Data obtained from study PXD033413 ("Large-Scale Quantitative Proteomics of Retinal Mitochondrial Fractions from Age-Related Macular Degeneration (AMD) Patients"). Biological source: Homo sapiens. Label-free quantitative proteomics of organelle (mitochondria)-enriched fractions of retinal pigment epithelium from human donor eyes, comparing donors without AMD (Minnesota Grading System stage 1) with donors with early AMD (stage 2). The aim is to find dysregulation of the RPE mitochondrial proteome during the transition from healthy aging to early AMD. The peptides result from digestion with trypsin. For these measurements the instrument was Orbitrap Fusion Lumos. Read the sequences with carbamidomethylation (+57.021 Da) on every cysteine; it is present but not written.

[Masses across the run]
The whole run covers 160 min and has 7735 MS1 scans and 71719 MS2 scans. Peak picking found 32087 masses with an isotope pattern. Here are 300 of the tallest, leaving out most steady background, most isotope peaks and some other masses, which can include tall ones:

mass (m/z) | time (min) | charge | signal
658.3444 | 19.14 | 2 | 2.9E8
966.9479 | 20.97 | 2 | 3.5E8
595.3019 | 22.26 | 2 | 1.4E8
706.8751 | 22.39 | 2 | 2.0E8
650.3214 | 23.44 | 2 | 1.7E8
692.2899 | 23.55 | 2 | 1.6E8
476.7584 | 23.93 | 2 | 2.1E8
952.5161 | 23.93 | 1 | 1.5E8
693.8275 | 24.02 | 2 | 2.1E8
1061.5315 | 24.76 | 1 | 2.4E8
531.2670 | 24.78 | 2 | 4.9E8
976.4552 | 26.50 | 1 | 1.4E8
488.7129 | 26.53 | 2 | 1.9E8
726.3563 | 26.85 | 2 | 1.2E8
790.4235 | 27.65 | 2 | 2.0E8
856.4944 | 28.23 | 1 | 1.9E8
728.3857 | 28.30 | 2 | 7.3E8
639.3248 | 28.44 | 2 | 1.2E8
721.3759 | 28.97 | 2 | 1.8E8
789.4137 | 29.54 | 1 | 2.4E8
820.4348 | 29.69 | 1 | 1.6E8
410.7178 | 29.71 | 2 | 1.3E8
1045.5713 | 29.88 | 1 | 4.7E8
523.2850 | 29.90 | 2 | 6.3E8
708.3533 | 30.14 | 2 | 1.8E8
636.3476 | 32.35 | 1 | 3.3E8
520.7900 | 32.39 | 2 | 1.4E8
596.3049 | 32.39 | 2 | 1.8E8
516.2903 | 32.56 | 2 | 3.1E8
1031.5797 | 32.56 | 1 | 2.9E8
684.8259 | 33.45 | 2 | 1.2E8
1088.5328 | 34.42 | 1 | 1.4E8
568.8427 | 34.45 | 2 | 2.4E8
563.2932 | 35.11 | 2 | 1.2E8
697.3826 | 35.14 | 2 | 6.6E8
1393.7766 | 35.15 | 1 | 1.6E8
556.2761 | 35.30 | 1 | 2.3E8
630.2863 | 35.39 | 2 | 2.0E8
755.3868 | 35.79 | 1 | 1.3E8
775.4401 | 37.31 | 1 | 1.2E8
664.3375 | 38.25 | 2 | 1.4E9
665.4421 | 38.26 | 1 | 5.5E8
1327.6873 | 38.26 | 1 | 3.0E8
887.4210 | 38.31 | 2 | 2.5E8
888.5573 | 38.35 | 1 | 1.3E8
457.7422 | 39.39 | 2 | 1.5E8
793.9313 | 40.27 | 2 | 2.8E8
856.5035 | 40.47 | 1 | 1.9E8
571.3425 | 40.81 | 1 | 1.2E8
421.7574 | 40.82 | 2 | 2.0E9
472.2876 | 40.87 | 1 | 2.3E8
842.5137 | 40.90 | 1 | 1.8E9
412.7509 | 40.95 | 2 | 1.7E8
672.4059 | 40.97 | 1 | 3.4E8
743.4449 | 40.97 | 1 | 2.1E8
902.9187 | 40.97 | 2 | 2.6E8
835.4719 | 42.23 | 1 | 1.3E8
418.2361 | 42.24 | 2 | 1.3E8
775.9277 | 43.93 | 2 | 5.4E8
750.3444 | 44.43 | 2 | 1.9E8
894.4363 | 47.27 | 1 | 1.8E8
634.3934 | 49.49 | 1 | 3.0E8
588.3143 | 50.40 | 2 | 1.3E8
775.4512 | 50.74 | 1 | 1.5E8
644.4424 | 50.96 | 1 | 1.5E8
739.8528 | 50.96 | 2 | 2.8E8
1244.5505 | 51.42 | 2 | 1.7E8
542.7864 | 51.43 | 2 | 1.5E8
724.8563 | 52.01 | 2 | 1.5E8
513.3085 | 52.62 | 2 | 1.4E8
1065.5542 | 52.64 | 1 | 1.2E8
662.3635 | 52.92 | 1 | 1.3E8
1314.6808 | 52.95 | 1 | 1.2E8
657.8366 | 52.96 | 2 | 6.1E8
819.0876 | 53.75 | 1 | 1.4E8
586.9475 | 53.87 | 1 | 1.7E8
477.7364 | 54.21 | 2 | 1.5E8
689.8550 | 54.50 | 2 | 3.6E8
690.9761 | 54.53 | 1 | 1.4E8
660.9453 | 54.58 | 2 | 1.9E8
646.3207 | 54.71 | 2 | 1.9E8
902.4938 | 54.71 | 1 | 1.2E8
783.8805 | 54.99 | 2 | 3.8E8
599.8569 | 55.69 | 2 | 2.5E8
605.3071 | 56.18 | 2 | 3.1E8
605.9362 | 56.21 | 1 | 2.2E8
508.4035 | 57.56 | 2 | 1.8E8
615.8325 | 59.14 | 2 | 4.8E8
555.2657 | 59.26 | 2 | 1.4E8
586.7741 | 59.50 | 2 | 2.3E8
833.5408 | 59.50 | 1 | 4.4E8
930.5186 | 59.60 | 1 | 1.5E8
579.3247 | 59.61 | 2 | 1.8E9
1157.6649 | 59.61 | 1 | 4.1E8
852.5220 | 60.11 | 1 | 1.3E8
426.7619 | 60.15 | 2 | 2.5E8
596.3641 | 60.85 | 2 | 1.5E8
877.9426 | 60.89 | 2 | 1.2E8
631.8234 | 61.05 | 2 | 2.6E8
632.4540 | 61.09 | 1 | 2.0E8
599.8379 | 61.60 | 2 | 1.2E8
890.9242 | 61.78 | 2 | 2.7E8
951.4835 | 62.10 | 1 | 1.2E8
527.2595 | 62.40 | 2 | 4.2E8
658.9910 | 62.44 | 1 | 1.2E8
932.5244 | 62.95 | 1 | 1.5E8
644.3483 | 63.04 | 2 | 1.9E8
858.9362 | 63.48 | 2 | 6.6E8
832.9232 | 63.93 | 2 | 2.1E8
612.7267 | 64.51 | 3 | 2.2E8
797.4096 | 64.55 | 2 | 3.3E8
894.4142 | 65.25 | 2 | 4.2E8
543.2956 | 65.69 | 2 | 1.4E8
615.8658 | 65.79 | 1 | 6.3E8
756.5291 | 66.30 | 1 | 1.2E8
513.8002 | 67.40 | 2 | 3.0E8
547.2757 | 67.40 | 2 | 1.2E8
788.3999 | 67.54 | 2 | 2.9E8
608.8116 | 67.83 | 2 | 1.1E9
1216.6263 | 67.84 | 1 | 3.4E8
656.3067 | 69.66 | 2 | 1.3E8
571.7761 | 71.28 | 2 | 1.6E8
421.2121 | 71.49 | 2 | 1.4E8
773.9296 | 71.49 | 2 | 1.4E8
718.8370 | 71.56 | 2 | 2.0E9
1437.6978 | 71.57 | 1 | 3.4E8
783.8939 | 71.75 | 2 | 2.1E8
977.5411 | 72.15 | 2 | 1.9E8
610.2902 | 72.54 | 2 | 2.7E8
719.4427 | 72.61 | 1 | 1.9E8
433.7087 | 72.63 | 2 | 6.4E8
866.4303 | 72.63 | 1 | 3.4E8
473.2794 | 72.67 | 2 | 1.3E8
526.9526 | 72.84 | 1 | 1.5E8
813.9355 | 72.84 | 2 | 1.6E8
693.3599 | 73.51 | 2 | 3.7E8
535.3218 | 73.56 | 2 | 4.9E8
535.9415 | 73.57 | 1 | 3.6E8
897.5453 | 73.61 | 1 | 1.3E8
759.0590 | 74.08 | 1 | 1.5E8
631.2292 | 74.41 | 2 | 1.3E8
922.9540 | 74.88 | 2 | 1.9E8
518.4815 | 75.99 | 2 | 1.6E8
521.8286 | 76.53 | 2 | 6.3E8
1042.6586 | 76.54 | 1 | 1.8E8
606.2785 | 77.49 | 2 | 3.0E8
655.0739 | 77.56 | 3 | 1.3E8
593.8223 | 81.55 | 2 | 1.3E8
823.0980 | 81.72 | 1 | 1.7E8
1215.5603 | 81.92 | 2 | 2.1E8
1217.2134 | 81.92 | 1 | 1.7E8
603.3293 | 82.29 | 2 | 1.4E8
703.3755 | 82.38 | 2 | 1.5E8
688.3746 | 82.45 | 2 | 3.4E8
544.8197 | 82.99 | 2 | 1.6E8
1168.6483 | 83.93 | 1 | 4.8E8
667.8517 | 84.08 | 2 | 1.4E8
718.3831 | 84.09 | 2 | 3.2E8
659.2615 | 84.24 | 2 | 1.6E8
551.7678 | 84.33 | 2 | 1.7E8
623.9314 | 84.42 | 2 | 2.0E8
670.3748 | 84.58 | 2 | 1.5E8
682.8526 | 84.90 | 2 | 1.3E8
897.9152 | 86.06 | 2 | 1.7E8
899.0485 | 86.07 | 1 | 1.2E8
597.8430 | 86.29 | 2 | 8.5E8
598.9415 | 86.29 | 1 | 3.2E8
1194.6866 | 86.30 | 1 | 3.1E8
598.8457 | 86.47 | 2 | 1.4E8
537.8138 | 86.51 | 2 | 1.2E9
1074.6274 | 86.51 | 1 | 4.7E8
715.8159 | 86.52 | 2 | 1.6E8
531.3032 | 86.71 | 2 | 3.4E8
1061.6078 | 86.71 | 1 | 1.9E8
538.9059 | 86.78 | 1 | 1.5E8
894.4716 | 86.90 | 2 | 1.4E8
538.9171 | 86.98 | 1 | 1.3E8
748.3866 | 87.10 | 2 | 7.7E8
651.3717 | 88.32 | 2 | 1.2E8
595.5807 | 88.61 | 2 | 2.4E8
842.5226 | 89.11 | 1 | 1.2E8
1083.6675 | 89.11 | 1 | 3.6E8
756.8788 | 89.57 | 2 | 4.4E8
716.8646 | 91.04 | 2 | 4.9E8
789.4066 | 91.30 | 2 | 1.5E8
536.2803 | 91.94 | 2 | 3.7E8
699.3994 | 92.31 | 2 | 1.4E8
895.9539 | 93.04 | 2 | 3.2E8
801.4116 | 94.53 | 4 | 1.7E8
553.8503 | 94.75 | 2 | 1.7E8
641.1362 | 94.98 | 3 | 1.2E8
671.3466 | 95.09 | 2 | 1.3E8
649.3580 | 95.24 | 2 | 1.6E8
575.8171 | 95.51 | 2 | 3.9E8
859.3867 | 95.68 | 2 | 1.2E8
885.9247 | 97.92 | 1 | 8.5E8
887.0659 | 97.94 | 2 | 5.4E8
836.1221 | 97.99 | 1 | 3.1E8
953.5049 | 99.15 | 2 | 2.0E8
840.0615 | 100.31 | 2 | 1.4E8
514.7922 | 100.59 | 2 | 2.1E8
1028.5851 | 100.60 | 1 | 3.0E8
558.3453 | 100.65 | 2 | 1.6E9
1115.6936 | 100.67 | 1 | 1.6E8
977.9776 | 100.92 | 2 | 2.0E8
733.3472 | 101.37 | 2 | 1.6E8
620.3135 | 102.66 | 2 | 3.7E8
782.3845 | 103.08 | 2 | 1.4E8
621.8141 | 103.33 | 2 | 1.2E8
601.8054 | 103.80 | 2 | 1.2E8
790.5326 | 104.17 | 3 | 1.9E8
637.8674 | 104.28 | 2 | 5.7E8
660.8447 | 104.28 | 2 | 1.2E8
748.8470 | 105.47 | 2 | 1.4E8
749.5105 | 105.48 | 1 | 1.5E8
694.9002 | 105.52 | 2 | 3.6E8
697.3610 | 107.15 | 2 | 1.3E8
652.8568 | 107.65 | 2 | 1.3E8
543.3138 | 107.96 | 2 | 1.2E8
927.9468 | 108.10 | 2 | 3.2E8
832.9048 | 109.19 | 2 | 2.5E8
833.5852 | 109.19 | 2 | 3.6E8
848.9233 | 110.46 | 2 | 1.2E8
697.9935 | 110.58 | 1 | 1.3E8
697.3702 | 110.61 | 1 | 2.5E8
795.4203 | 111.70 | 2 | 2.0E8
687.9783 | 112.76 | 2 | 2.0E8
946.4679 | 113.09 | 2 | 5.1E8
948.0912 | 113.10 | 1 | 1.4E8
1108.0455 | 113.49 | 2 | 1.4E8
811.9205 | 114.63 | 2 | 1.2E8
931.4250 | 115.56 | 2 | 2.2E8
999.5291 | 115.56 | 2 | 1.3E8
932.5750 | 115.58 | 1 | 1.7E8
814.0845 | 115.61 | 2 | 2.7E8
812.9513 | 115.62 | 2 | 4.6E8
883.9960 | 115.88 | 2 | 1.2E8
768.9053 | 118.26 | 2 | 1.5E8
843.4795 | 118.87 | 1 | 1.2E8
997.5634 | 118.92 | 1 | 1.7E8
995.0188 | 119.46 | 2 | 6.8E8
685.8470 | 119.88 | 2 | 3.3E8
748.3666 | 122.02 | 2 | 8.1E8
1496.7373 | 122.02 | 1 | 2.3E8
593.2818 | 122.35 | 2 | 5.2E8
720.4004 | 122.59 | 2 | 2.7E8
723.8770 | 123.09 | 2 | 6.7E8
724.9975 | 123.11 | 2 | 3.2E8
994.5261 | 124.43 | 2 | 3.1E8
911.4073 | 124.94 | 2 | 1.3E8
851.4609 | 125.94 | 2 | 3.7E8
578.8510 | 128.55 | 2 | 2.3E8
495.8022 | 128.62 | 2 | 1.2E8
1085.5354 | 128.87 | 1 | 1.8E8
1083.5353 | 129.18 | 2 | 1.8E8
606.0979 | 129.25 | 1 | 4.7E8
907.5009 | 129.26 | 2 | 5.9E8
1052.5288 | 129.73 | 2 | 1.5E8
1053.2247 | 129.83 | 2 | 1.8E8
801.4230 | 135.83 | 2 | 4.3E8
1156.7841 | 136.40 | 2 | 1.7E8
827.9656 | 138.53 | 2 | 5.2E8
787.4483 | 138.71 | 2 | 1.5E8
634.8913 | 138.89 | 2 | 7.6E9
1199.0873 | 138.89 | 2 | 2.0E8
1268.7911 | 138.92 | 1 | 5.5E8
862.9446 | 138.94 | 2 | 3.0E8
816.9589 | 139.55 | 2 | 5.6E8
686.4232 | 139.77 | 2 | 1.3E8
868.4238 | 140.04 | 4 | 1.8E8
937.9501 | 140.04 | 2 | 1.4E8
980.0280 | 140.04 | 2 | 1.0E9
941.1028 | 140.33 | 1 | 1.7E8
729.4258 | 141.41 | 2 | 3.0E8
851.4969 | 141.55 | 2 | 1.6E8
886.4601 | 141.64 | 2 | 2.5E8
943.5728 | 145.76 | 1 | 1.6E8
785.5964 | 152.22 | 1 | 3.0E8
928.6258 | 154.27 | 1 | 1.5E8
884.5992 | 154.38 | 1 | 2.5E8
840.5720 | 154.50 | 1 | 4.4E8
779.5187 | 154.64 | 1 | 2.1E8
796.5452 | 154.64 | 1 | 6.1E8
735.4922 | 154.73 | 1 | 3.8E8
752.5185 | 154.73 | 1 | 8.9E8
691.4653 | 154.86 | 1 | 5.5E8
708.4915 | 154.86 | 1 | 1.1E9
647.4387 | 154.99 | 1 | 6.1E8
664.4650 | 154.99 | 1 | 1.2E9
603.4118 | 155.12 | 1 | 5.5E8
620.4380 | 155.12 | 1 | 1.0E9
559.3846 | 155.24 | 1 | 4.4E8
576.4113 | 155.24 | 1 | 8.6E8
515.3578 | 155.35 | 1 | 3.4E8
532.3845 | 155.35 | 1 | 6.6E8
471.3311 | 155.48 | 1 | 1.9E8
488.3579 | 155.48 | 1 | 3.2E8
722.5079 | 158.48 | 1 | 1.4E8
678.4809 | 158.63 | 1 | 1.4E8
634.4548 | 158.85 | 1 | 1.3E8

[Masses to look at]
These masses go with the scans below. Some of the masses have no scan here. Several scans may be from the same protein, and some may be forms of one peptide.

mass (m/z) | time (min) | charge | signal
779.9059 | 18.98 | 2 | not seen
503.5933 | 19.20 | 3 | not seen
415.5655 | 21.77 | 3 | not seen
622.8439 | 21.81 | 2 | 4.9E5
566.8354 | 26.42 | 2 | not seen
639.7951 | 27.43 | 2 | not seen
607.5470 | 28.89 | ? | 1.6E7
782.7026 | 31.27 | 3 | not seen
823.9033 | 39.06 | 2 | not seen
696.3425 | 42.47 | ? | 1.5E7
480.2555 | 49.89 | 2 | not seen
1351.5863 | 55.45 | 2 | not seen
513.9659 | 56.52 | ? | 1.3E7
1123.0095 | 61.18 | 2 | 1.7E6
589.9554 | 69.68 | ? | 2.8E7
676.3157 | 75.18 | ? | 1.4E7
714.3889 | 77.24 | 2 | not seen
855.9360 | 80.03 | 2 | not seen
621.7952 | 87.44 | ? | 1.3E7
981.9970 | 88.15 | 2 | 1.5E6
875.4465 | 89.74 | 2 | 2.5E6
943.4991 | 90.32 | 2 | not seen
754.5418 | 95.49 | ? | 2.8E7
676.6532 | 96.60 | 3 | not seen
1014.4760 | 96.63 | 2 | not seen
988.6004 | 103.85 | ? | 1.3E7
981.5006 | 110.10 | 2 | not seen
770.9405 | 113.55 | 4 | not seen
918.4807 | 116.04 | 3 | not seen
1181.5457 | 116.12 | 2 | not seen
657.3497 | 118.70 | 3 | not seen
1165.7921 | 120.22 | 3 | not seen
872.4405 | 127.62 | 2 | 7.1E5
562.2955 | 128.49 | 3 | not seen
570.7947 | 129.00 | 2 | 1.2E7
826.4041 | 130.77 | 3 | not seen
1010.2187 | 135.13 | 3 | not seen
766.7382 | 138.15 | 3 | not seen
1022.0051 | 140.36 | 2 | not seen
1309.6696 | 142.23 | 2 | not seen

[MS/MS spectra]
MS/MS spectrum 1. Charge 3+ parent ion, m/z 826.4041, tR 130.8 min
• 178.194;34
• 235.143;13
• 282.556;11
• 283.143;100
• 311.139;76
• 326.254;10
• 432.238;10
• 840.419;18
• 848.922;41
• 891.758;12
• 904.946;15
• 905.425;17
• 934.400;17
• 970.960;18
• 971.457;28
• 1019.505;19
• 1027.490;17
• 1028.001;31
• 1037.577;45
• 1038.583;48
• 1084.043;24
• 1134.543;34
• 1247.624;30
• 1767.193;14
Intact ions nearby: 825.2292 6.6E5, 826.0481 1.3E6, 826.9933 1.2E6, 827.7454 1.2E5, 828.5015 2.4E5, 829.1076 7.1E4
Identified fragments: 1019.505: y9; 1134.543: y10 +D; 1247.624: y11 +L; 848.922: y15(2+); 970.960: y17(2+) +DE; 1027.490: y18(2+) +L; 1084.043: y19(2+) +I; 311.139: b2 +FY; 840.419: y15-NH3(2+); 283.143: a2; 971.457: y17(2+) iso1
Putative peptide: FYILDEPTNHLDMETIEALGR (good, 90%)

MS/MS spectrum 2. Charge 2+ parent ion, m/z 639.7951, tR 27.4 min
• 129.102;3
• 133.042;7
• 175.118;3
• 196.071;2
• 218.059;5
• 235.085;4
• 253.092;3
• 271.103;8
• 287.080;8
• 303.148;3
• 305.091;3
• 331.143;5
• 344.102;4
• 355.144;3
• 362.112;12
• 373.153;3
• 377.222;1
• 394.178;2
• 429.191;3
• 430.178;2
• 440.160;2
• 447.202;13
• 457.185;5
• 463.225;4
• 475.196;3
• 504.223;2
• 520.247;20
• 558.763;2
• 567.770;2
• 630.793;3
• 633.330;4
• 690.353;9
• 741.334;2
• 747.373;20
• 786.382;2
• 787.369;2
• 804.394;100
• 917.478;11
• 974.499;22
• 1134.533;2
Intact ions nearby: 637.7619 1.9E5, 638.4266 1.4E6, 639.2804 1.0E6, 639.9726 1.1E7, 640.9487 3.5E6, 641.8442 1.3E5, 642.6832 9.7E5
Identified fragments: 175.118: y1 +R; 463.225: y5; 520.247: y6 +G; 633.330: y7 +I; 690.353: y8 +G; 747.373: y9 +G; 804.394: y10 +G; 917.478: y11 +I; 974.499: y12 +G; 1134.533: y13 +C; 567.770: y13(2+); 305.091: b3 +GSC; 362.112: b4 +G; 475.196: b5 +I; 786.382: y10-H2O; 787.369: y10-NH3; 558.763: y13-H2O(2+); 287.080: b3-H2O; 344.102: b4-H2O; 457.185: b5-H2O; 741.334: b9-H2O; 447.202: a5; 630.793: precursor-H2O(2+); 218.059: internal CG; 331.143: internal CGI; 133.042: imm C(cam)
Putative peptide: GSCGIGGGIGGGSSR (firm, 99%)

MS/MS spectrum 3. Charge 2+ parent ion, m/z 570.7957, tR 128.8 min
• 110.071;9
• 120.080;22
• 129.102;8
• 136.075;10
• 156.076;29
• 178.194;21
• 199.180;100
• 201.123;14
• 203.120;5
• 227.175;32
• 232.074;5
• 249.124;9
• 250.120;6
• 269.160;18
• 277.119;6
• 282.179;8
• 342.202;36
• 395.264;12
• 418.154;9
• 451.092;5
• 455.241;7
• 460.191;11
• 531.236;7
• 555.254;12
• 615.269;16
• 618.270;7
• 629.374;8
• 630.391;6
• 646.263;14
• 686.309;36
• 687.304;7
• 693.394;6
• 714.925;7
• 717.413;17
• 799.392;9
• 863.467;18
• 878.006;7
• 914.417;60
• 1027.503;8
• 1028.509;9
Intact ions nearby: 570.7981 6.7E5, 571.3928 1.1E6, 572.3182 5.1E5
Identified fragments: 156.076: y1 +H; 269.160: y2 +I; 455.241: y3 +W; 615.269: y4 +C; 686.309: y5 +A; 799.392: y6 +I; 914.417: y7 +D; 1027.503: y8 +L; 227.175: b2 +LL; 342.202: b3 +D; 199.180: a2; 232.074: internal AC; 418.154: internal ACW; 531.236: internal IACW; 110.071: imm H; 1028.509: y8 iso1
Putative peptide: LLDIACWIH (firm, 99%)

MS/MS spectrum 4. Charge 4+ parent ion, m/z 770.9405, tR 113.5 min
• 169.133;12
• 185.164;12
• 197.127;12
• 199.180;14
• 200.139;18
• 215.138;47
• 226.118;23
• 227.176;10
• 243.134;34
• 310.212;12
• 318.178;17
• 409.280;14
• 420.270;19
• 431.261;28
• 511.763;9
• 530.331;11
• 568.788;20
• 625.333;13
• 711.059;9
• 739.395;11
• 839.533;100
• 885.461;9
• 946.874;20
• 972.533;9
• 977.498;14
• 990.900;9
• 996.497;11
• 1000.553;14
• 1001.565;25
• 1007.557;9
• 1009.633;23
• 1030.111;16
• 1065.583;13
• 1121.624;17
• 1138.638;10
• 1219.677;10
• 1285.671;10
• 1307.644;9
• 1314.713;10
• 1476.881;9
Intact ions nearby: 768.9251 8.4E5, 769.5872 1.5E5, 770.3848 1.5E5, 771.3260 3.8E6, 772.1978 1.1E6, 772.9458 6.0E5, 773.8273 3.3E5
Identified fragments: 318.178: y3 +GNK; 431.261: y4 +L; 530.331: y5 +V; 839.533: y8 +PVL; 420.270: y8(2+); 1009.633: y10 +GI; 1030.111: y19(2+); 946.874: y26(3+); 243.134: b2 +IE; 885.461: b8; 511.763: b9(2+) +H; 568.788: b10(2+) +N; 625.333: b11(2+) +L; 739.395: b13(2+) +LD; 972.533: b17(2+); 1121.624: b20(2+) +QGI; 1219.677: b22(2+) +PV; 215.138: a2; 169.133: internal PV-CO; 197.127: internal PV; 199.180: internal LL-CO; 226.118: internal PQ; 227.176: internal LL; 310.212: internal IPV; 409.280: internal PVLV
Putative peptide: IEASKNELHNLLDKPQLQGIPVLVLGNK (good, 90%)

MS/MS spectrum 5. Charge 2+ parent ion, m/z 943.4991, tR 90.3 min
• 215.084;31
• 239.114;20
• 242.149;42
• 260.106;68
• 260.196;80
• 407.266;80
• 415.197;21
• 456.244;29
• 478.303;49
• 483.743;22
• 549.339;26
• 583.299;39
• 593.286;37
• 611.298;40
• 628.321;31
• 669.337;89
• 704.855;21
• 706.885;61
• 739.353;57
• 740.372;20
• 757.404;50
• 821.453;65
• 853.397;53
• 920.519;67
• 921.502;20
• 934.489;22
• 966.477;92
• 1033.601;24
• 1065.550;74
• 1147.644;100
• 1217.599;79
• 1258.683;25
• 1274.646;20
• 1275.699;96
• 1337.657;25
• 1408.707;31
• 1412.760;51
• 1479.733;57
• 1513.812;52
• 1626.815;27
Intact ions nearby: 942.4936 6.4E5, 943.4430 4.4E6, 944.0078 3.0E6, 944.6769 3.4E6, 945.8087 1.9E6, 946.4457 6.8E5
Identified fragments: 260.196: y2 +LK; 407.266: y3 +F; 478.303: y4 +A; 549.339: y5 +A; 821.453: y8 +SNA; 920.519: y9 +V; 1033.601: y10 +I; 1147.644: y11 +N; 1275.699: y12 +Q; 1412.760: y13 +H; 706.885: y13(2+); 1513.812: y14 +T; 757.404: y14(2+); 260.106: b3 +GAM; 611.298: b6 +ITH; 739.353: b7 +Q; 853.397: b8 +N; 966.477: b9 +I; 483.743: b9(2+); 1065.550: b10 +V; 1337.657: b13 +SNA; 669.337: b13(2+); 1408.707: b14 +A; 704.855: b14(2+); 1479.733: b15 +A; 740.372: b15(2+); 1626.815: b16 +F; 1258.683: y12-NH3; 593.286: b6-H2O; 583.299: a6; 934.489: precursor-H2O(2+); 239.114: internal TH
Putative peptide: GAMITHQNIVSNAAAFLK (firm, 99%)

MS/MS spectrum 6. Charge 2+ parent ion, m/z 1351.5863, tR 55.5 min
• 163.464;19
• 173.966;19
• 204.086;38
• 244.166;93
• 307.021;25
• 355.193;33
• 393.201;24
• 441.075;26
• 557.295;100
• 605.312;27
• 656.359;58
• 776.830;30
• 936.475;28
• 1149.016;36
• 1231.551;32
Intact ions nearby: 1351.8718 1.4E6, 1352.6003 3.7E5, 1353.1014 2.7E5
Identified fragments: 244.166: y2 +PK; 557.295: y5 +PSE; 656.359: y6 +V; 355.193: y3-H2O
Putative peptide: YKDSAQRDDMIFEDCGDVPSEPK (tentative, 60%); anything else (tentative, 40%)

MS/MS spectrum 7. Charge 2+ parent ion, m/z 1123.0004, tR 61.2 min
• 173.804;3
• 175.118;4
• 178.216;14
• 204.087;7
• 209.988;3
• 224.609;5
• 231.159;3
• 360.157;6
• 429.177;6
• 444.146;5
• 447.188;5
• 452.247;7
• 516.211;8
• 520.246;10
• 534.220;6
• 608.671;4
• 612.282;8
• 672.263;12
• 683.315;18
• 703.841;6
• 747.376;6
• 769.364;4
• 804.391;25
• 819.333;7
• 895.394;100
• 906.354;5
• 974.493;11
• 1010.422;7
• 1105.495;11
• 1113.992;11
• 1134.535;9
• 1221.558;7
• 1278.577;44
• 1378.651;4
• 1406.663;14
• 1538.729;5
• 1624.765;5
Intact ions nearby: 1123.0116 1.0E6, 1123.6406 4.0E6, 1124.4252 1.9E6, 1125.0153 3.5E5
Compared with scan 2, this peptide measures about 966.41 Da heavier. Shared peaks include that scan's y1, y6, y9, y10, y12 and y13.
Identified fragments: 175.118: y1 +R; 520.246: y6; 747.376: y9 +GGI; 804.391: y10 +G; 974.493: y12 +GI; 1134.535: y13 +C; 1221.558: y14 +S; 1278.577: y15 +G; 1406.663: y16 +K; 703.841: y16(2+); 769.364: y17(2+) +M; 1624.765: y18 +S; 360.157: b3 +(pyro)-QFT; 447.188: b4 +S; 534.220: b5 +S; 429.177: b4-H2O; 516.211: b5-H2O; 1113.992: precursor-H2O(2+)
Putative peptide: (pyro)-QFTSSSSMKGSCGIGGGIGGGSSR (firm, 99%)

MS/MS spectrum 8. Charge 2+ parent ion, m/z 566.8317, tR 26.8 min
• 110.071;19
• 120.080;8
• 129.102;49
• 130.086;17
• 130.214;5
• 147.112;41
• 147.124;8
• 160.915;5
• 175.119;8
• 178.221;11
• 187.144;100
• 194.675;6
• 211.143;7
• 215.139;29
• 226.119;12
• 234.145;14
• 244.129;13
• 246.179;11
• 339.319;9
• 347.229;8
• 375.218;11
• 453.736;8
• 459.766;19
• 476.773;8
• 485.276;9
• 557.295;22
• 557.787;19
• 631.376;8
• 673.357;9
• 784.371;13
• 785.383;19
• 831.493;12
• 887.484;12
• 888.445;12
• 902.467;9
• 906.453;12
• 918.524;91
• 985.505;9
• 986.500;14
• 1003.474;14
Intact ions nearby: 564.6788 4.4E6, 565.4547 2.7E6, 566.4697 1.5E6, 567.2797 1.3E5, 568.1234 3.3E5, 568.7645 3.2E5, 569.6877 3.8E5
Identified fragments: 147.112: y1 +K; 246.179: y2 +V; 631.376: y5 +KQE; 831.493: y7 +SL; 918.524: y8 +S; 459.766: y8(2+); 215.139: b2 +TI; 887.484: b8; 129.102: y1-H2O; 130.086: y1-NH3; 485.276: y4-H2O; 187.144: a2
Putative peptide: TISSLKQEVK (firm, 99%)

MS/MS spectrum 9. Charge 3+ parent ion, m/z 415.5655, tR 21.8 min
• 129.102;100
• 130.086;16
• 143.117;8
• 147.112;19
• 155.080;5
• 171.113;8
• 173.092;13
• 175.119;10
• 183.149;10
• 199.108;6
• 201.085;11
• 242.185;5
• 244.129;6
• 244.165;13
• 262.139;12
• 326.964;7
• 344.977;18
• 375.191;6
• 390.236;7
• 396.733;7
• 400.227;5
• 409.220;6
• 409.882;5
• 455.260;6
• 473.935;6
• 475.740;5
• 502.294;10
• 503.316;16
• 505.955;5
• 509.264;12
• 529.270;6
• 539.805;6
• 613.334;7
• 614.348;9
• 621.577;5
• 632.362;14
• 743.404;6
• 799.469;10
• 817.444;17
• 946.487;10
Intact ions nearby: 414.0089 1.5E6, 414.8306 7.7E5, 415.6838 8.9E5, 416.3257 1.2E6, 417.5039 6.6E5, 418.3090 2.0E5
Identified fragments: 147.112: y1 +K; 262.139: y2 +D; 390.236: y3 +K; 503.316: y4 +L; 632.362: y5 +E; 817.444: y7 +GQ; 409.220: y7(2+); 946.487: y8 +E; 509.264: y9(2+) +A; 613.334: b6; 129.102: y1-H2O; 130.086: y1-NH3; 244.129: y2-H2O; 614.348: y5-H2O; 743.404: y6-NH3
Putative peptide: KVAEGQELKDK (firm, 99%)

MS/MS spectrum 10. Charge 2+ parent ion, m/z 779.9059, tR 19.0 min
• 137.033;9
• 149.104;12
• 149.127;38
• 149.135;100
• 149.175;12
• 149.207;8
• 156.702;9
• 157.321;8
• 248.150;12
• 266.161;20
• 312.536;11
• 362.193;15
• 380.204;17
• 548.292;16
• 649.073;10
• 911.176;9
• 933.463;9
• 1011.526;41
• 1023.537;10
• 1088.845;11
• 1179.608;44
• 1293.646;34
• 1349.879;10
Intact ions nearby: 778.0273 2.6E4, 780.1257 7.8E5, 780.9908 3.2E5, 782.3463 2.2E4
Identified fragments: 1011.526: y10; 1179.608: y12 +PA; 1293.646: y13 +N; 266.161: b2 +HK; 380.204: b3 +N; 548.292: b5 +PA; 248.150: b2-H2O; 362.193: b3-H2O
Putative peptide: HKNPAPPEGKPSSGR (tentative, 60%); anything else (tentative, 40%)

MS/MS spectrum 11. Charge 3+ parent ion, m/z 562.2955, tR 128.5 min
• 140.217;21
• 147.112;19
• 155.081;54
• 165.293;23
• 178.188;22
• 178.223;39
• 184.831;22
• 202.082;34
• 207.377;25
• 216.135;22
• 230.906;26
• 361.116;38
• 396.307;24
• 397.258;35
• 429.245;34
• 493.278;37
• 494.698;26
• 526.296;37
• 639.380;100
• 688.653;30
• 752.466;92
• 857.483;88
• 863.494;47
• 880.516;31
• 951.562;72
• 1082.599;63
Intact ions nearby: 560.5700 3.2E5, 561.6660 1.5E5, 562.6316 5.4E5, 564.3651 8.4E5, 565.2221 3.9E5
Identified fragments: 147.112: y1 +K; 397.258: y3 +HL; 526.296: y4 +E; 639.380: y5 +L; 752.466: y6 +I; 880.516: y7 +Q; 951.562: y8 +A; 1082.599: y9 +M; 863.494: y7-NH3; 493.278: internal ILEH
Putative peptide: LCETVMAQILEHLK (firm, 99%)

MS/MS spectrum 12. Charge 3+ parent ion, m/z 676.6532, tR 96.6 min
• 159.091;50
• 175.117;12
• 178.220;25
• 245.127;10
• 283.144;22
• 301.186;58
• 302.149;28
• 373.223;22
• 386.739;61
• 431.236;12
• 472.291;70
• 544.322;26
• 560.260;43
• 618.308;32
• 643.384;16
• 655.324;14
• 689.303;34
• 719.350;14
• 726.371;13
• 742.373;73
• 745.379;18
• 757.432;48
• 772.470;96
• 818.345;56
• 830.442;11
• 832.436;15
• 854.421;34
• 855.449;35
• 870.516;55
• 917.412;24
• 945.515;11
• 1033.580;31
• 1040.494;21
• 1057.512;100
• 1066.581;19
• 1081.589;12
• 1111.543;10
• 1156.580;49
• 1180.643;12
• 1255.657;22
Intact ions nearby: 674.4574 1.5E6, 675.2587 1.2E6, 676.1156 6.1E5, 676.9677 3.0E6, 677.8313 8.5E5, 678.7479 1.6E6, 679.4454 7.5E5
Identified fragments: 175.117: y1 +R; 560.260: y5; 689.303: y6 +E; 818.345: y7 +E; 917.412: y8 +V; 655.324: b6; 726.371: b7 +A; 854.421: b8 +Q; 1040.494: b9 +W; 1111.543: b10 +A; 159.091: imm W
Putative peptide: SPLEVEAQWAVEEGACPR (firm, 99%)
Probably mixed in: KAQDEGLLSDVVPFKVPGK [z=3] - 301.186: y3; 742.373: b7; 772.470: y7; 855.449: b8; 1057.512: b10; 1156.580: b11; 1255.657: b12

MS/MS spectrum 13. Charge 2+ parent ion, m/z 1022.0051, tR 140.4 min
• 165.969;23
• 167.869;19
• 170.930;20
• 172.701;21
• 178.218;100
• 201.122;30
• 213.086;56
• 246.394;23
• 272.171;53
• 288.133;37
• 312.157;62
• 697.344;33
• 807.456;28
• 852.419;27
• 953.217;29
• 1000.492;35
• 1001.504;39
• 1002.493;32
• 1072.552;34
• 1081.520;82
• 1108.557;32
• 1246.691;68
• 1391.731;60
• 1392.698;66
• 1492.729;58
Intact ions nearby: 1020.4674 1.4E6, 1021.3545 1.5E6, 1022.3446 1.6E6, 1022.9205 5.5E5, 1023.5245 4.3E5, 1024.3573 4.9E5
Identified fragments: 807.456: y7; 1108.557: y9 +WD; 1391.731: y12 +PSV; 201.122: b2 +LS
Putative peptide: LSYSNSPSVWDTFIEGLK (tentative, 60%); anything else (tentative, 40%)

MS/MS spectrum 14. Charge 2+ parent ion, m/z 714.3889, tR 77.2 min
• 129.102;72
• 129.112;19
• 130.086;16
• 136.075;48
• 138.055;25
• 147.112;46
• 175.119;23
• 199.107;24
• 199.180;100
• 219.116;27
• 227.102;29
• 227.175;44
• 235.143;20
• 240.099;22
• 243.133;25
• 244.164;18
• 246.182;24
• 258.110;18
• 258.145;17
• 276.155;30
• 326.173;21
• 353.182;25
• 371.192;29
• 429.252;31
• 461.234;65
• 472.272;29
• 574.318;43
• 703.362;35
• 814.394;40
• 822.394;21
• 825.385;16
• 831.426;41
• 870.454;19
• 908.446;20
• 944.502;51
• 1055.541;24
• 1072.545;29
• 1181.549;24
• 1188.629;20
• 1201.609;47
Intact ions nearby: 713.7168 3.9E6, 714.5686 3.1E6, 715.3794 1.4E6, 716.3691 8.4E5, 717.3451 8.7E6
Identified fragments: 147.112: y1 +K; 276.155: y2 +E; 461.234: y4 +GQ; 574.318: y5 +I; 703.362: y6 +E; 831.426: y7 +Q; 944.502: y8 +L; 1201.609: y10 +EQ; 227.175: b2 +LL; 129.102: y1-H2O; 130.086: y1-NH3; 258.145: y2-H2O; 814.394: y7-NH3; 1055.541: y9-NH3; 199.180: a2; 240.099: internal EQ-H2O; 243.133: internal LE; 258.110: internal EQ; 353.182: internal LEQ-H2O; 371.192: internal LEQ
Putative peptide: LLEQLQEIGQEK (firm, 99%)

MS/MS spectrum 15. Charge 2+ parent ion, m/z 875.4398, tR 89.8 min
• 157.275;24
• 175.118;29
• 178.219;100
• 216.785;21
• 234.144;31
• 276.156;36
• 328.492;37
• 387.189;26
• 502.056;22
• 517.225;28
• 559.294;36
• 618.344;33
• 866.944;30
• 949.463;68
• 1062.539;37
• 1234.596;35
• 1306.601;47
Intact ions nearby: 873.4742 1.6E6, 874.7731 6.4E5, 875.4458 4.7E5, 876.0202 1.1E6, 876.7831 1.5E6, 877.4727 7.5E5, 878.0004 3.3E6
Identified fragments: 276.156: y2 +EK; 618.344: y5 +TLQ; 949.463: y8 +AME; 1062.539: y9 +L; 1306.601: y11 +DE; 559.294: b5; 387.189: y3-NH3; 866.944: precursor-NH3(2+)
Putative peptide: KAMLDELAMETLQEK (good, 90%)

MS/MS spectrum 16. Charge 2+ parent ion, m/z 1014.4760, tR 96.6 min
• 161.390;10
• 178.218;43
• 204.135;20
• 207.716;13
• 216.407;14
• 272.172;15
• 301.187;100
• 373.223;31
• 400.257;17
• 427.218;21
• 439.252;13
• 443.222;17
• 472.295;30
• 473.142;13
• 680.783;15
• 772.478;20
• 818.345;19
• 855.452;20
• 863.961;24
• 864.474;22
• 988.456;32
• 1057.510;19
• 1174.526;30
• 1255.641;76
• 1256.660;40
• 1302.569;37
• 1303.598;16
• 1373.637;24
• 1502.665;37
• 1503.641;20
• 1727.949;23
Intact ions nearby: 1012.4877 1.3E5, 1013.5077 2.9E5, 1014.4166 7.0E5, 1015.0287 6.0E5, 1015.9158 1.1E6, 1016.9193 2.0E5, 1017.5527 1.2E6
Identified fragments: 272.172: y2 +PR; 818.345: y7; 988.456: y9 +AV; 1174.526: y10 +W; 1302.569: y11 +Q; 1373.637: y12 +A; 1502.665: y13 +E; 427.218: b4; 439.252: internal PLEV
Putative peptide: SPLEVEAQWAVEEGACPR (good, 90%)
Probably mixed in: KAQDEGLLSDVVPFKVPGK [z=2] - 204.135: y2; 301.187: y3; 400.257: y4; 443.222: b4; 855.452: b8; 1057.510: b10

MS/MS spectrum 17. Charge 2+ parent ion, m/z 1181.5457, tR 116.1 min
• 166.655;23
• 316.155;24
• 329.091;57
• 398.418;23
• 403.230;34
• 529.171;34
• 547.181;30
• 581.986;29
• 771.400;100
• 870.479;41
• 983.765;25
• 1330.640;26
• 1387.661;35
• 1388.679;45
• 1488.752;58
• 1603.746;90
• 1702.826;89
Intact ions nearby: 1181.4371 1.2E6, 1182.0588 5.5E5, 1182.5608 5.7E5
Identified fragments: 403.230: y3 +EVR; 771.400: y7; 870.479: y8 +V; 1488.752: y14; 1603.746: y15 +D; 1702.826: y16 +V; 547.181: b5; 329.091: b3-H2O; 529.171: b5-H2O
Putative peptide: EGCEAIVDTGTS(fo)LMVGPVDEVR (speculative, 30%); EGCEAIVDTGT(fo)SLMVGPVDEVR (speculative, 5%); EGCEAIVDT(fo)GTSLMVGPVDEVR (speculative, 5%); anything else (tentative, 60%)
The fragments leave the site open.

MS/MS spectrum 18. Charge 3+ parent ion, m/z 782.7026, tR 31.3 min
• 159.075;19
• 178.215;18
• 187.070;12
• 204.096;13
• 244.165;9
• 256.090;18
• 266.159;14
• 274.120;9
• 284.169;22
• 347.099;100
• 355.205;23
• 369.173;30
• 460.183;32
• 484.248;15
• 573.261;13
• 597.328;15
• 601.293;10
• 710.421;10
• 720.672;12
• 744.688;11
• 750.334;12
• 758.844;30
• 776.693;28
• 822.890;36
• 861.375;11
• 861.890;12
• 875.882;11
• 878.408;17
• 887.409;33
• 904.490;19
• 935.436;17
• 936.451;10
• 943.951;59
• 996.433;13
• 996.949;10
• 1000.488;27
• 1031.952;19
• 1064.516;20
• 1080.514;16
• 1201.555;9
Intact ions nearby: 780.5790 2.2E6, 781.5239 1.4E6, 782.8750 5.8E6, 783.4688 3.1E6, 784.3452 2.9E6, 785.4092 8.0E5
Identified fragments: 284.169: y2 +HK; 355.205: y3 +A; 484.248: y4 +E; 597.328: y5 +I; 710.421: y6 +L; 904.490: y8 +GH; 1064.516: y9 +C; 601.293: y10(2+) +H; 758.844: y13(2+) +GEE; 822.890: y14(2+) +K; 887.409: y15(2+) +E; 943.951: y16(2+) +I; 1000.488: y17(2+) +I; 1080.514: y18(2+) +C; 720.672: y18(3+); 187.070: b2 +DA; 347.099: b3 +C; 460.183: b4 +I; 573.261: b5 +I; 996.433: b17(2+); 1031.952: b18(2+) +A; 266.159: y2-H2O; 750.334: y13-NH3(2+); 878.408: y15-H2O(2+); 935.436: y16-NH3(2+); 159.075: a2; 776.693: precursor-H2O(3+); 274.120: internal CI
Putative peptide: DACIIEKGEEHCGHLIEAHK (firm, 99%)

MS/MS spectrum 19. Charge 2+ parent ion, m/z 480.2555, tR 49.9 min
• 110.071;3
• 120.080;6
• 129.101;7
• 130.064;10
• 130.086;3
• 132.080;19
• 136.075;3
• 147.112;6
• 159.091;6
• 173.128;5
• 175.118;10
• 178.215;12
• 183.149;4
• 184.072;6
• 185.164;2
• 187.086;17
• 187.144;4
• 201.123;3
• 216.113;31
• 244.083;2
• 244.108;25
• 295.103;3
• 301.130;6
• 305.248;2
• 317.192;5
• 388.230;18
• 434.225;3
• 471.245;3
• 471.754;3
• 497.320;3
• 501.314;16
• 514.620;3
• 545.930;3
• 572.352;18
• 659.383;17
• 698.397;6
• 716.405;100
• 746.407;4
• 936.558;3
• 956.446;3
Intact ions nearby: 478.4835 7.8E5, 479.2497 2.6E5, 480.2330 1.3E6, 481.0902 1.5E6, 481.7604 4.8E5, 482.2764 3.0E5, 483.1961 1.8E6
Identified fragments: 175.118: y1 +R; 317.192: y3 +AA; 388.230: y4 +A; 501.314: y5 +L; 572.352: y6 +A; 659.383: y7 +S; 716.405: y8 +G; 244.108: b2 +GW; 301.130: b3 +G; 698.397: y8-H2O; 216.113: a2; 159.091: imm W
Putative peptide: GWGSALAAAR (firm, 99%)

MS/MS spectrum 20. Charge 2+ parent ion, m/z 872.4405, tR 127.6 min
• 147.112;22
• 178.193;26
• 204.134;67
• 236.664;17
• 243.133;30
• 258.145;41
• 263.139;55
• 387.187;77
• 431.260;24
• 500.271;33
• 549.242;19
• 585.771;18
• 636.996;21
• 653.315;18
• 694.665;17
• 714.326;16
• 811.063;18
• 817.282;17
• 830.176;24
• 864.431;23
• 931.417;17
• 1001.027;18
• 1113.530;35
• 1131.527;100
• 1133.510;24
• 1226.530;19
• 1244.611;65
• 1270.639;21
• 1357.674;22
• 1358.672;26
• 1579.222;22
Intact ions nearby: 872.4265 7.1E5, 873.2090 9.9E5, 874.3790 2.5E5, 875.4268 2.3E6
Identified fragments: 147.112: y1 +K; 204.134: y2 +G; 431.260: y4 +NL; 653.315: y6 +AE(na); 931.417: y8 +YD; 1131.527: y10 +SL; 1244.611: y11 +L; 258.145: b3 +SGI; 387.187: b4 +E; 500.271: b5 +I; 1113.530: y10-H2O; 243.133: internal IE
Putative peptide: SGIEILSLYDAENLGK and a sodium ion in place of a proton (+21.982 Da), position not fixed by the fragments (good, 90%)

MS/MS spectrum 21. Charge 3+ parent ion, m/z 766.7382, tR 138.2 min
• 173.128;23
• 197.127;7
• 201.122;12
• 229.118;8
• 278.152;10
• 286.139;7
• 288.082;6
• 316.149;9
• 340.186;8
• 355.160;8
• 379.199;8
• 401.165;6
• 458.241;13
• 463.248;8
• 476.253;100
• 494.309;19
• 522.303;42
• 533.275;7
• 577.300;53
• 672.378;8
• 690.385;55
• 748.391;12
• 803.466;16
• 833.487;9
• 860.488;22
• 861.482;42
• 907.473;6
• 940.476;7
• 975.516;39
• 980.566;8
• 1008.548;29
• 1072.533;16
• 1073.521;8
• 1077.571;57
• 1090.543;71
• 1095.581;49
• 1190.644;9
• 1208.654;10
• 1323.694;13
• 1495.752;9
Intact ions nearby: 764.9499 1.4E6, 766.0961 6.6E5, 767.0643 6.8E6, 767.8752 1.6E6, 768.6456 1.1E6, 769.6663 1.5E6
Identified fragments: 278.152: y2 +MK; 379.199: y3 +T; 476.253: y4 +P; 577.300: y5 +T; 690.385: y6 +L; 803.466: y7 +L; 860.488: y8 +G; 975.516: y9 +N(deam); 1090.543: y10 +D; 522.303: b5; 748.391: b7 +PE; 861.482: b8 +L; 1008.548: b9 +F; 1095.581: b10 +S; 1208.654: b11 +I; 1323.694: b12 +D; 1495.752: b14 +N(deam)G; 458.241: y4-H2O; 672.378: y6-H2O; 1072.533: y10-H2O; 1073.521: y10-NH3; 1077.571: b10-H2O; 1190.644: b11-H2O; 494.309: a5; 833.487: a8; 173.128: internal SI-CO; 201.122: internal SI; 229.118: internal ID; 286.139: internal N(deam)GL; 288.082: internal DN(deam)G; 316.149: internal SID; 340.186: internal PEL; 401.165: internal IDN(deam)G
Putative peptide: GITLHPELFSIDN(deam)GLLTPTMK (firm, 99%)

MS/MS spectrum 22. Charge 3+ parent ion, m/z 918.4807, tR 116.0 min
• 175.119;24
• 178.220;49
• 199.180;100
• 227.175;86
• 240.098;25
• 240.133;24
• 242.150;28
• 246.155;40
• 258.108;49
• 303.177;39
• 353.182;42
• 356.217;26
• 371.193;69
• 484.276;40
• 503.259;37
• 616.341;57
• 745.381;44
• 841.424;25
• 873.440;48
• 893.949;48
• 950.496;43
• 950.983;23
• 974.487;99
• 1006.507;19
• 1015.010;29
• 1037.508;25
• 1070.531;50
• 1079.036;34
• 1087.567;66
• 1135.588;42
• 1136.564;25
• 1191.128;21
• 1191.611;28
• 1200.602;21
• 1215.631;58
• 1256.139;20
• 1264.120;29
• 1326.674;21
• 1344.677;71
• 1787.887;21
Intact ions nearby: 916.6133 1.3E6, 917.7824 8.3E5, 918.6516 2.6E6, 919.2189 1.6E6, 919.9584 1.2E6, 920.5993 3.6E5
Identified fragments: 175.119: y1 +R; 246.155: y2 +A; 503.259: y4 +QE; 616.341: y5 +L; 745.381: y6 +E; 873.440: y7 +Q; 974.487: y8 +T; 1087.567: y9 +L; 1215.631: y10 +Q; 1344.677: y11 +E; 893.949: y15(2+); 950.496: y16(2+) +I; 1015.010: y17(2+) +E; 1079.036: y18(2+) +Q; 1135.588: y19(2+) +L; 227.175: b2 +LL; 356.217: b3 +E; 484.276: b4 +Q; 1006.507: y17-NH3(2+); 199.180: a2; 240.098: internal EQ-H2O; 242.150: internal QL; 258.108: internal EQ; 353.182: internal LEQ-H2O; 371.193: internal LEQ
Putative peptide: LLEQLQEIGQEKEQLTQELQEAR (firm, 99%)

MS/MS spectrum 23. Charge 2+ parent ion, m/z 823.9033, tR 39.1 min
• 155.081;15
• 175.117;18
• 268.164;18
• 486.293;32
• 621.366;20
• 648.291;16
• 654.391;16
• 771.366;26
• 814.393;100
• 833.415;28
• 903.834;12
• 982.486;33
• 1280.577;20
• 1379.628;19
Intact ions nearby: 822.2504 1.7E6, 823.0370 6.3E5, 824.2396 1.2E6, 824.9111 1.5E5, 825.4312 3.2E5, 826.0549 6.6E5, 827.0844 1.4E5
Identified fragments: 814.393: y7; 982.486: y9 +PA; 1280.577: y12 +D(-h2o)SN; 1379.628: y13 +V; 155.081: b2 +PG; 268.164: b3 +L; 833.415: b9; 648.291: b7-NH3
Putative peptide: PGLVD(-h2o)SNPAPPESQEK (speculative, 30%); PGLVDS(-h2o)NPAPPESQEK (speculative, 10%); anything else (tentative, 60%)
The fragments leave the site open.

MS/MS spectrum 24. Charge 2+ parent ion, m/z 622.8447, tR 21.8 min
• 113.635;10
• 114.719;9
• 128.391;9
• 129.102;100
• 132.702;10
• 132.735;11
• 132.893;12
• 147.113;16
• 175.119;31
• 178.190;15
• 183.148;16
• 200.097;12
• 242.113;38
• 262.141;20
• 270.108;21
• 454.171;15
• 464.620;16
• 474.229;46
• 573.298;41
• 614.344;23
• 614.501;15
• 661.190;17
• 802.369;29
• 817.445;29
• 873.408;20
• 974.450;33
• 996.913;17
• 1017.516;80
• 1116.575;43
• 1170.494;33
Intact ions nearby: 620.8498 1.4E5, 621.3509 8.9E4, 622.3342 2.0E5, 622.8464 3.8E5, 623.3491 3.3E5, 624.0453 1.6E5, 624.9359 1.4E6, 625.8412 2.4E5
The same neutral mass as scan 9, in a different charge state and at about the same time. Shared peaks include scan 9's y1, y2 and y7.
Identified fragments: 147.113: y1 +K; 262.141: y2 +D; 817.445: y7; 1017.516: y9 +AE; 1116.575: y10 +V; 129.102: y1-H2O; 614.344: precursor-NH3(2+)
Putative peptide: KVAEGQELKDK (firm, 99%)

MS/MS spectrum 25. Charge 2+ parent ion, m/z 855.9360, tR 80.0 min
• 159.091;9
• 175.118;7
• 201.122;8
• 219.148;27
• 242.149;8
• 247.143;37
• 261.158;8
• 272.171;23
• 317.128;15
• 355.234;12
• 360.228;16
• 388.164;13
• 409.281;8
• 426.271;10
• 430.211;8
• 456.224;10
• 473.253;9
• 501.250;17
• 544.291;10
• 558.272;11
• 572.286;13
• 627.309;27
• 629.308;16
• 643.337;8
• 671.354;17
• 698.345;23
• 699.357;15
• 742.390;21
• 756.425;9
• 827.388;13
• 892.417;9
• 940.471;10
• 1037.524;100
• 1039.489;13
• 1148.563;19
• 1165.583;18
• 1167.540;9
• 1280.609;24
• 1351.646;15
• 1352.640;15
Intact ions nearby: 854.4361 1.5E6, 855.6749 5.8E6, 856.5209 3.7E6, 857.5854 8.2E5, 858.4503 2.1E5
Identified fragments: 175.118: y1 +R; 272.171: y2 +P; 627.309: y5 +PEE; 698.345: y6 +A; 827.388: y7 +E; 940.471: y8 +I; 1037.524: y9 +P; 1165.583: y10 +Q; 1280.609: y11 +D; 1351.646: y12 +A; 247.143: b2 +VF; 360.228: b3 +L; 1148.563: y10-NH3; 219.148: a2; 261.158: internal FL; 1352.640: y12 iso1
Putative peptide: VFLADQPIEAPEEPR (firm, 99%)

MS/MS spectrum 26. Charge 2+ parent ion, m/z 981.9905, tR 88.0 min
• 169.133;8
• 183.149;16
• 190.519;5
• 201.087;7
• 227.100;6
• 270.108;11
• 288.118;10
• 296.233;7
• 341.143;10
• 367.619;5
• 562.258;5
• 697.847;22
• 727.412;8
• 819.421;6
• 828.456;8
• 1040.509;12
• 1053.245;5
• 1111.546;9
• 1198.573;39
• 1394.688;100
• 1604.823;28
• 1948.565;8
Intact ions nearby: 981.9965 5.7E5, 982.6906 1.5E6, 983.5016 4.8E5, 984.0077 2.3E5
Identified fragments: 727.412: y6; 828.456: y7 +T; 1040.509: y9 +D(-h2o)D; 1111.546: y10 +A; 1198.573: y11 +S; 1394.688: y13 +PV; 697.847: y13(2+); 1604.823: y15 +PL; 201.087: b2 +AE; 288.118: b3 +S; 270.108: b3-H2O; 341.143: b4-H2O
Putative peptide: AESAPLPVSAD(-h2o)DTPEVLNR (tentative, 45%); AESAPLPVSADD(-h2o)TPEVLNR (tentative, 45%)
The fragments leave the site open.

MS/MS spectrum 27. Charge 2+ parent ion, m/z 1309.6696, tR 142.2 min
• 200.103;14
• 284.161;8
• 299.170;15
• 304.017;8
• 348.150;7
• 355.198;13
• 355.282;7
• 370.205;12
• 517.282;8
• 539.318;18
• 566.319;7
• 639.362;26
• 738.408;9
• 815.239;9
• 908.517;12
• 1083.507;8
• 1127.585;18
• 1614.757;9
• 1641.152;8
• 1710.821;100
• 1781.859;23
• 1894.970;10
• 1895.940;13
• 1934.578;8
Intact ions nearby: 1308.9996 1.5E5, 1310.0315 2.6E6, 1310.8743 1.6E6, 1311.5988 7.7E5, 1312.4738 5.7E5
Identified fragments: 639.362: y5; 1127.585: y9; 1710.821: y16; 1781.859: y17 +A; 200.103: b2 +AQ; 299.170: b3 +V; 370.205: b4 +A; 908.517: b10; 284.161: internal PVS; 355.198: internal APVS; 539.318: internal PVSALA
Putative peptide: AQVAPVSALAPGGNSGNPIYDFFLGR (good, 90%)

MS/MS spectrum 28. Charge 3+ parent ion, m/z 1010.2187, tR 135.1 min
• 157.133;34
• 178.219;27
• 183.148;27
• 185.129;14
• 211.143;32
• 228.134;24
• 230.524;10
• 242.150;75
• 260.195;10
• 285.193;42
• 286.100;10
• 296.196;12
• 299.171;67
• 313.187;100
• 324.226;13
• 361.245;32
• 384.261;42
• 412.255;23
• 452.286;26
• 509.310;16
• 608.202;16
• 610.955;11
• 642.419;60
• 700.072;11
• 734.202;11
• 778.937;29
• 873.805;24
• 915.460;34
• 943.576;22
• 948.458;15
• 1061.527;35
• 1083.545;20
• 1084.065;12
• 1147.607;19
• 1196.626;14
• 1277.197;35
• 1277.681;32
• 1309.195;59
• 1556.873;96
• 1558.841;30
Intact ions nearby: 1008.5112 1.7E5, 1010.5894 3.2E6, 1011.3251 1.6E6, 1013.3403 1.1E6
Identified fragments: 260.195: y2 +LK; 361.245: y3 +T; 642.419: y6 +PAI; 943.576: y9 +STL; 1556.873: y14; 778.937: y14(2+); 1147.607: y20(2+); 1309.195: y23(2+) +PLI; 185.129: b2 +AI; 242.150: b3 +G; 313.187: b4 +A; 412.255: b5 +V; 509.310: b6 +P; 1277.197: y23-CH4SO(2+); 157.133: a2; 285.193: a4; 384.261: a5; 183.148: internal PL-CO; 211.143: internal PL; 228.134: internal GAV; 299.171: internal IQG; 324.226: internal PLI; 452.286: internal PLIQ
Putative peptide: AIGAVPLIQGEYM(ox)IPCEKVSTLPAITLK (good, 90%)

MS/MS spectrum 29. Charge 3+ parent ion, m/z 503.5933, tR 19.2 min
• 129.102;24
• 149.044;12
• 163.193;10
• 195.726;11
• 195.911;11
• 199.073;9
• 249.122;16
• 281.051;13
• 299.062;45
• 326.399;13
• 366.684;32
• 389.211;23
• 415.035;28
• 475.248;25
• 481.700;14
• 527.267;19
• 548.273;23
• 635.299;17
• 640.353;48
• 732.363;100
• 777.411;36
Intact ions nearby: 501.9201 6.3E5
Identified fragments: 548.273: y5; 732.363: y7 +PS; 366.684: y7(2+); 527.267: b4; 640.353: b5 +L; 777.411: b6 +H; 389.211: b6(2+)
Putative peptide: RQNQLHPSSAQSR (good, 90%)

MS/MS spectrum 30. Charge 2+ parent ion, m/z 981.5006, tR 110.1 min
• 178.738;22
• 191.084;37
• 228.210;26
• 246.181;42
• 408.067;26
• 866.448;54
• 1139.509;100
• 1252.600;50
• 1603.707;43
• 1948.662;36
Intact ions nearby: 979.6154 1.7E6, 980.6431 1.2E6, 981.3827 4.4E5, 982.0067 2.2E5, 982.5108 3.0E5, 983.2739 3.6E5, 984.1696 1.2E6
Identified fragments: 246.181: y2 +KV; 1139.509: b9; 1252.600: b10 +L; 1603.707: b13 +YST
Putative peptide: NYFRSQIDDLYSTIKV (good, 90%)

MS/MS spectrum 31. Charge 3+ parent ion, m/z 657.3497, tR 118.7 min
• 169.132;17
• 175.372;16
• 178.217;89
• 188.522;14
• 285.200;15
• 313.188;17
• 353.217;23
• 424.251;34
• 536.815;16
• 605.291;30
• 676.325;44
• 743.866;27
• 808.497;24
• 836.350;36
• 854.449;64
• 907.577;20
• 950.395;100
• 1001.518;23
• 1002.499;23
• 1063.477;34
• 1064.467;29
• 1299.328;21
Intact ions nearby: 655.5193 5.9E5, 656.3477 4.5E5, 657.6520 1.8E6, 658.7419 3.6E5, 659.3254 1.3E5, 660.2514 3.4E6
Identified fragments: 605.291: y6; 676.325: y7 +A; 836.350: y8 +C; 950.395: y9 +N; 1063.477: y10 +I; 743.866: y15(2+); 808.497: b9; 907.577: b10 +V; 353.217: b4-H2O; 424.251: internal PVGAV
Putative peptide: ISLGLPVGAVINCADNTGAK (good, 90%)

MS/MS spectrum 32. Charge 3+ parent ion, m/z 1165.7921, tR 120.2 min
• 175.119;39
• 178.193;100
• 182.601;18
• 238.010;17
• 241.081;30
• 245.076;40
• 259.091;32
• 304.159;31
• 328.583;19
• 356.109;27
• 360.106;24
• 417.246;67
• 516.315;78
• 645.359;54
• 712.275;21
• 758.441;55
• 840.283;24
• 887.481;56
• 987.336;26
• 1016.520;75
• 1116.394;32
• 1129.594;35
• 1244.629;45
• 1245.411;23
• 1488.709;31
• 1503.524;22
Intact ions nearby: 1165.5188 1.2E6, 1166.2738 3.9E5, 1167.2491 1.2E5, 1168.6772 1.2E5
Identified fragments: nothing assigned
Putative peptide: unidentified

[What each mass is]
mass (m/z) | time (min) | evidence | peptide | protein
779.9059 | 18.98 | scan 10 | HKNPAPPEGKPSSGR (uncertain) | BORCS6, if the peptide is right
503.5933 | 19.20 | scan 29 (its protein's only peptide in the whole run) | RQNQLHPSSAQSR | APC (rests on one peptide)
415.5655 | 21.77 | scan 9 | KVAEGQELKDK | TM7SF2
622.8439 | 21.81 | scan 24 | KVAEGQELKDK | TM7SF2
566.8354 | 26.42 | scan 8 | TISSLKQEVK | GRIPAP1
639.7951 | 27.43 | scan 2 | GSCGIGGGIGGGSSR | KRT14 (or a close relative), a contaminant
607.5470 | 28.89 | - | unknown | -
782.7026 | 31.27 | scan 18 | DACIIEKGEEHCGHLIEAHK | COX17
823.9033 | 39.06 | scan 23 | PGLVD(-h2o)SNPAPPESQEK (only a guess) | COX17, if the peptide is right
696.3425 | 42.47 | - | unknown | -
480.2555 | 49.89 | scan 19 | GWGSALAAAR | CERS1
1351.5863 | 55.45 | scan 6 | YKDSAQRDDMIFEDCGDVPSEPK (uncertain) | ATP1B1, if the peptide is right
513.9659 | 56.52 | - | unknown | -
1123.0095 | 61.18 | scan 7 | (pyro)-QFTSSSSMKGSCGIGGGIGGGSSR | KRT14 (or a close relative), a contaminant
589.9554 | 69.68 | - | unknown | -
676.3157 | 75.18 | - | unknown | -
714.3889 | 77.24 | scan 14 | LLEQLQEIGQEK | GRIPAP1
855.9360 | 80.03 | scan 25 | VFLADQPIEAPEEPR | UTRN
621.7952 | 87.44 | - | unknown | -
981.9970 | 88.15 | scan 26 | AESAPLPVSAD(-h2o)DTPEVLNR (site uncertain) | CDS2
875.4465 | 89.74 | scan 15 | KAMLDELAMETLQEK | GRIPAP1
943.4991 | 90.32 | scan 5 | GAMITHQNIVSNAAAFLK | ACSL5
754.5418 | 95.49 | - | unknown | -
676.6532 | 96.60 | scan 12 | SPLEVEAQWAVEEGACPR | TPRN
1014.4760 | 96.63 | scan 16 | SPLEVEAQWAVEEGACPR | TPRN
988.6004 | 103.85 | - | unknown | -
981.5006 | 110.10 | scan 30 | NYFRSQIDDLYSTIKV | ACSL1
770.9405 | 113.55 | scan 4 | IEASKNELHNLLDKPQLQGIPVLVLGNK | ARL8A
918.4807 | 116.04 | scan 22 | LLEQLQEIGQEKEQLTQELQEAR | GRIPAP1
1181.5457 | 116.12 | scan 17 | EGCEAIVDTGTS(fo)LMVGPVDEVR (only a guess) | CTSD, if the peptide is right
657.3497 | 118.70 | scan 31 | ISLGLPVGAVINCADNTGAK | RPL23
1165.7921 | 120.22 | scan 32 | unknown | -
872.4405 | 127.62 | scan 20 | SGIEILSLYDAENLGK + a sodium ion in place of a proton (+21.982 Da) (site open) | ACSL5
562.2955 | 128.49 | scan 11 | LCETVMAQILEHLK | VPS35L
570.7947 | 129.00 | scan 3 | LLDIACWIH | CTSD
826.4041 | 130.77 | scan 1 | FYILDEPTNHLDMETIEALGR | ABCF3
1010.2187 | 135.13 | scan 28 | AIGAVPLIQGEYM(ox)IPCEKVSTLPAITLK | CTSD
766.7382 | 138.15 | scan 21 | GITLHPELFSIDN(deam)GLLTPTMK | ACSL1
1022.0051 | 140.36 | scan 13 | LSYSNSPSVWDTFIEGLK (uncertain) | HPS5, if the peptide is right
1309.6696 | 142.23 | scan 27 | AQVAPVSALAPGGNSGNPIYDFFLGR | TM7SF2

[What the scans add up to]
- Scans 2 and 7: 2 peptides of Keratin, type I cytoskeletal 14 (KRT14, P02533), a common contaminant. These scans cover residues 7-30 of its 472 residues. Each could also come from a close relative.
- Scans 3 and 28: 2 peptides of Cathepsin D (CTSD, P07339). These scans cover residues 112-120 and 314-341 of its 412 residues. Scan 17 may belong here too.
- Scans 5 and 20: 2 peptides of Long-chain-fatty-acid--CoA ligase 5 (ACSL5, Q9ULC5). These scans cover residues 226-241 and 270-287 of its 683 residues.
- Scans 8, 14, 15 and 22: 4 peptides of GRIP1-associated protein 1 (GRIPAP1, Q4V328). These scans cover residues 401-423, 430-444 and 585-594 of its 841 residues.
- Scans 9, 24 and 27: 2 peptides of Delta(14)-sterol reductase TM7SF2 (TM7SF2, O76062). These scans cover residues 83-93 and 152-177 of its 418 residues.
- Scans 21 and 30: 2 peptides of Long-chain-fatty-acid--CoA ligase 1 (ACSL1, P33121). These scans cover residues 655-675 and 683-698 of its 698 residues.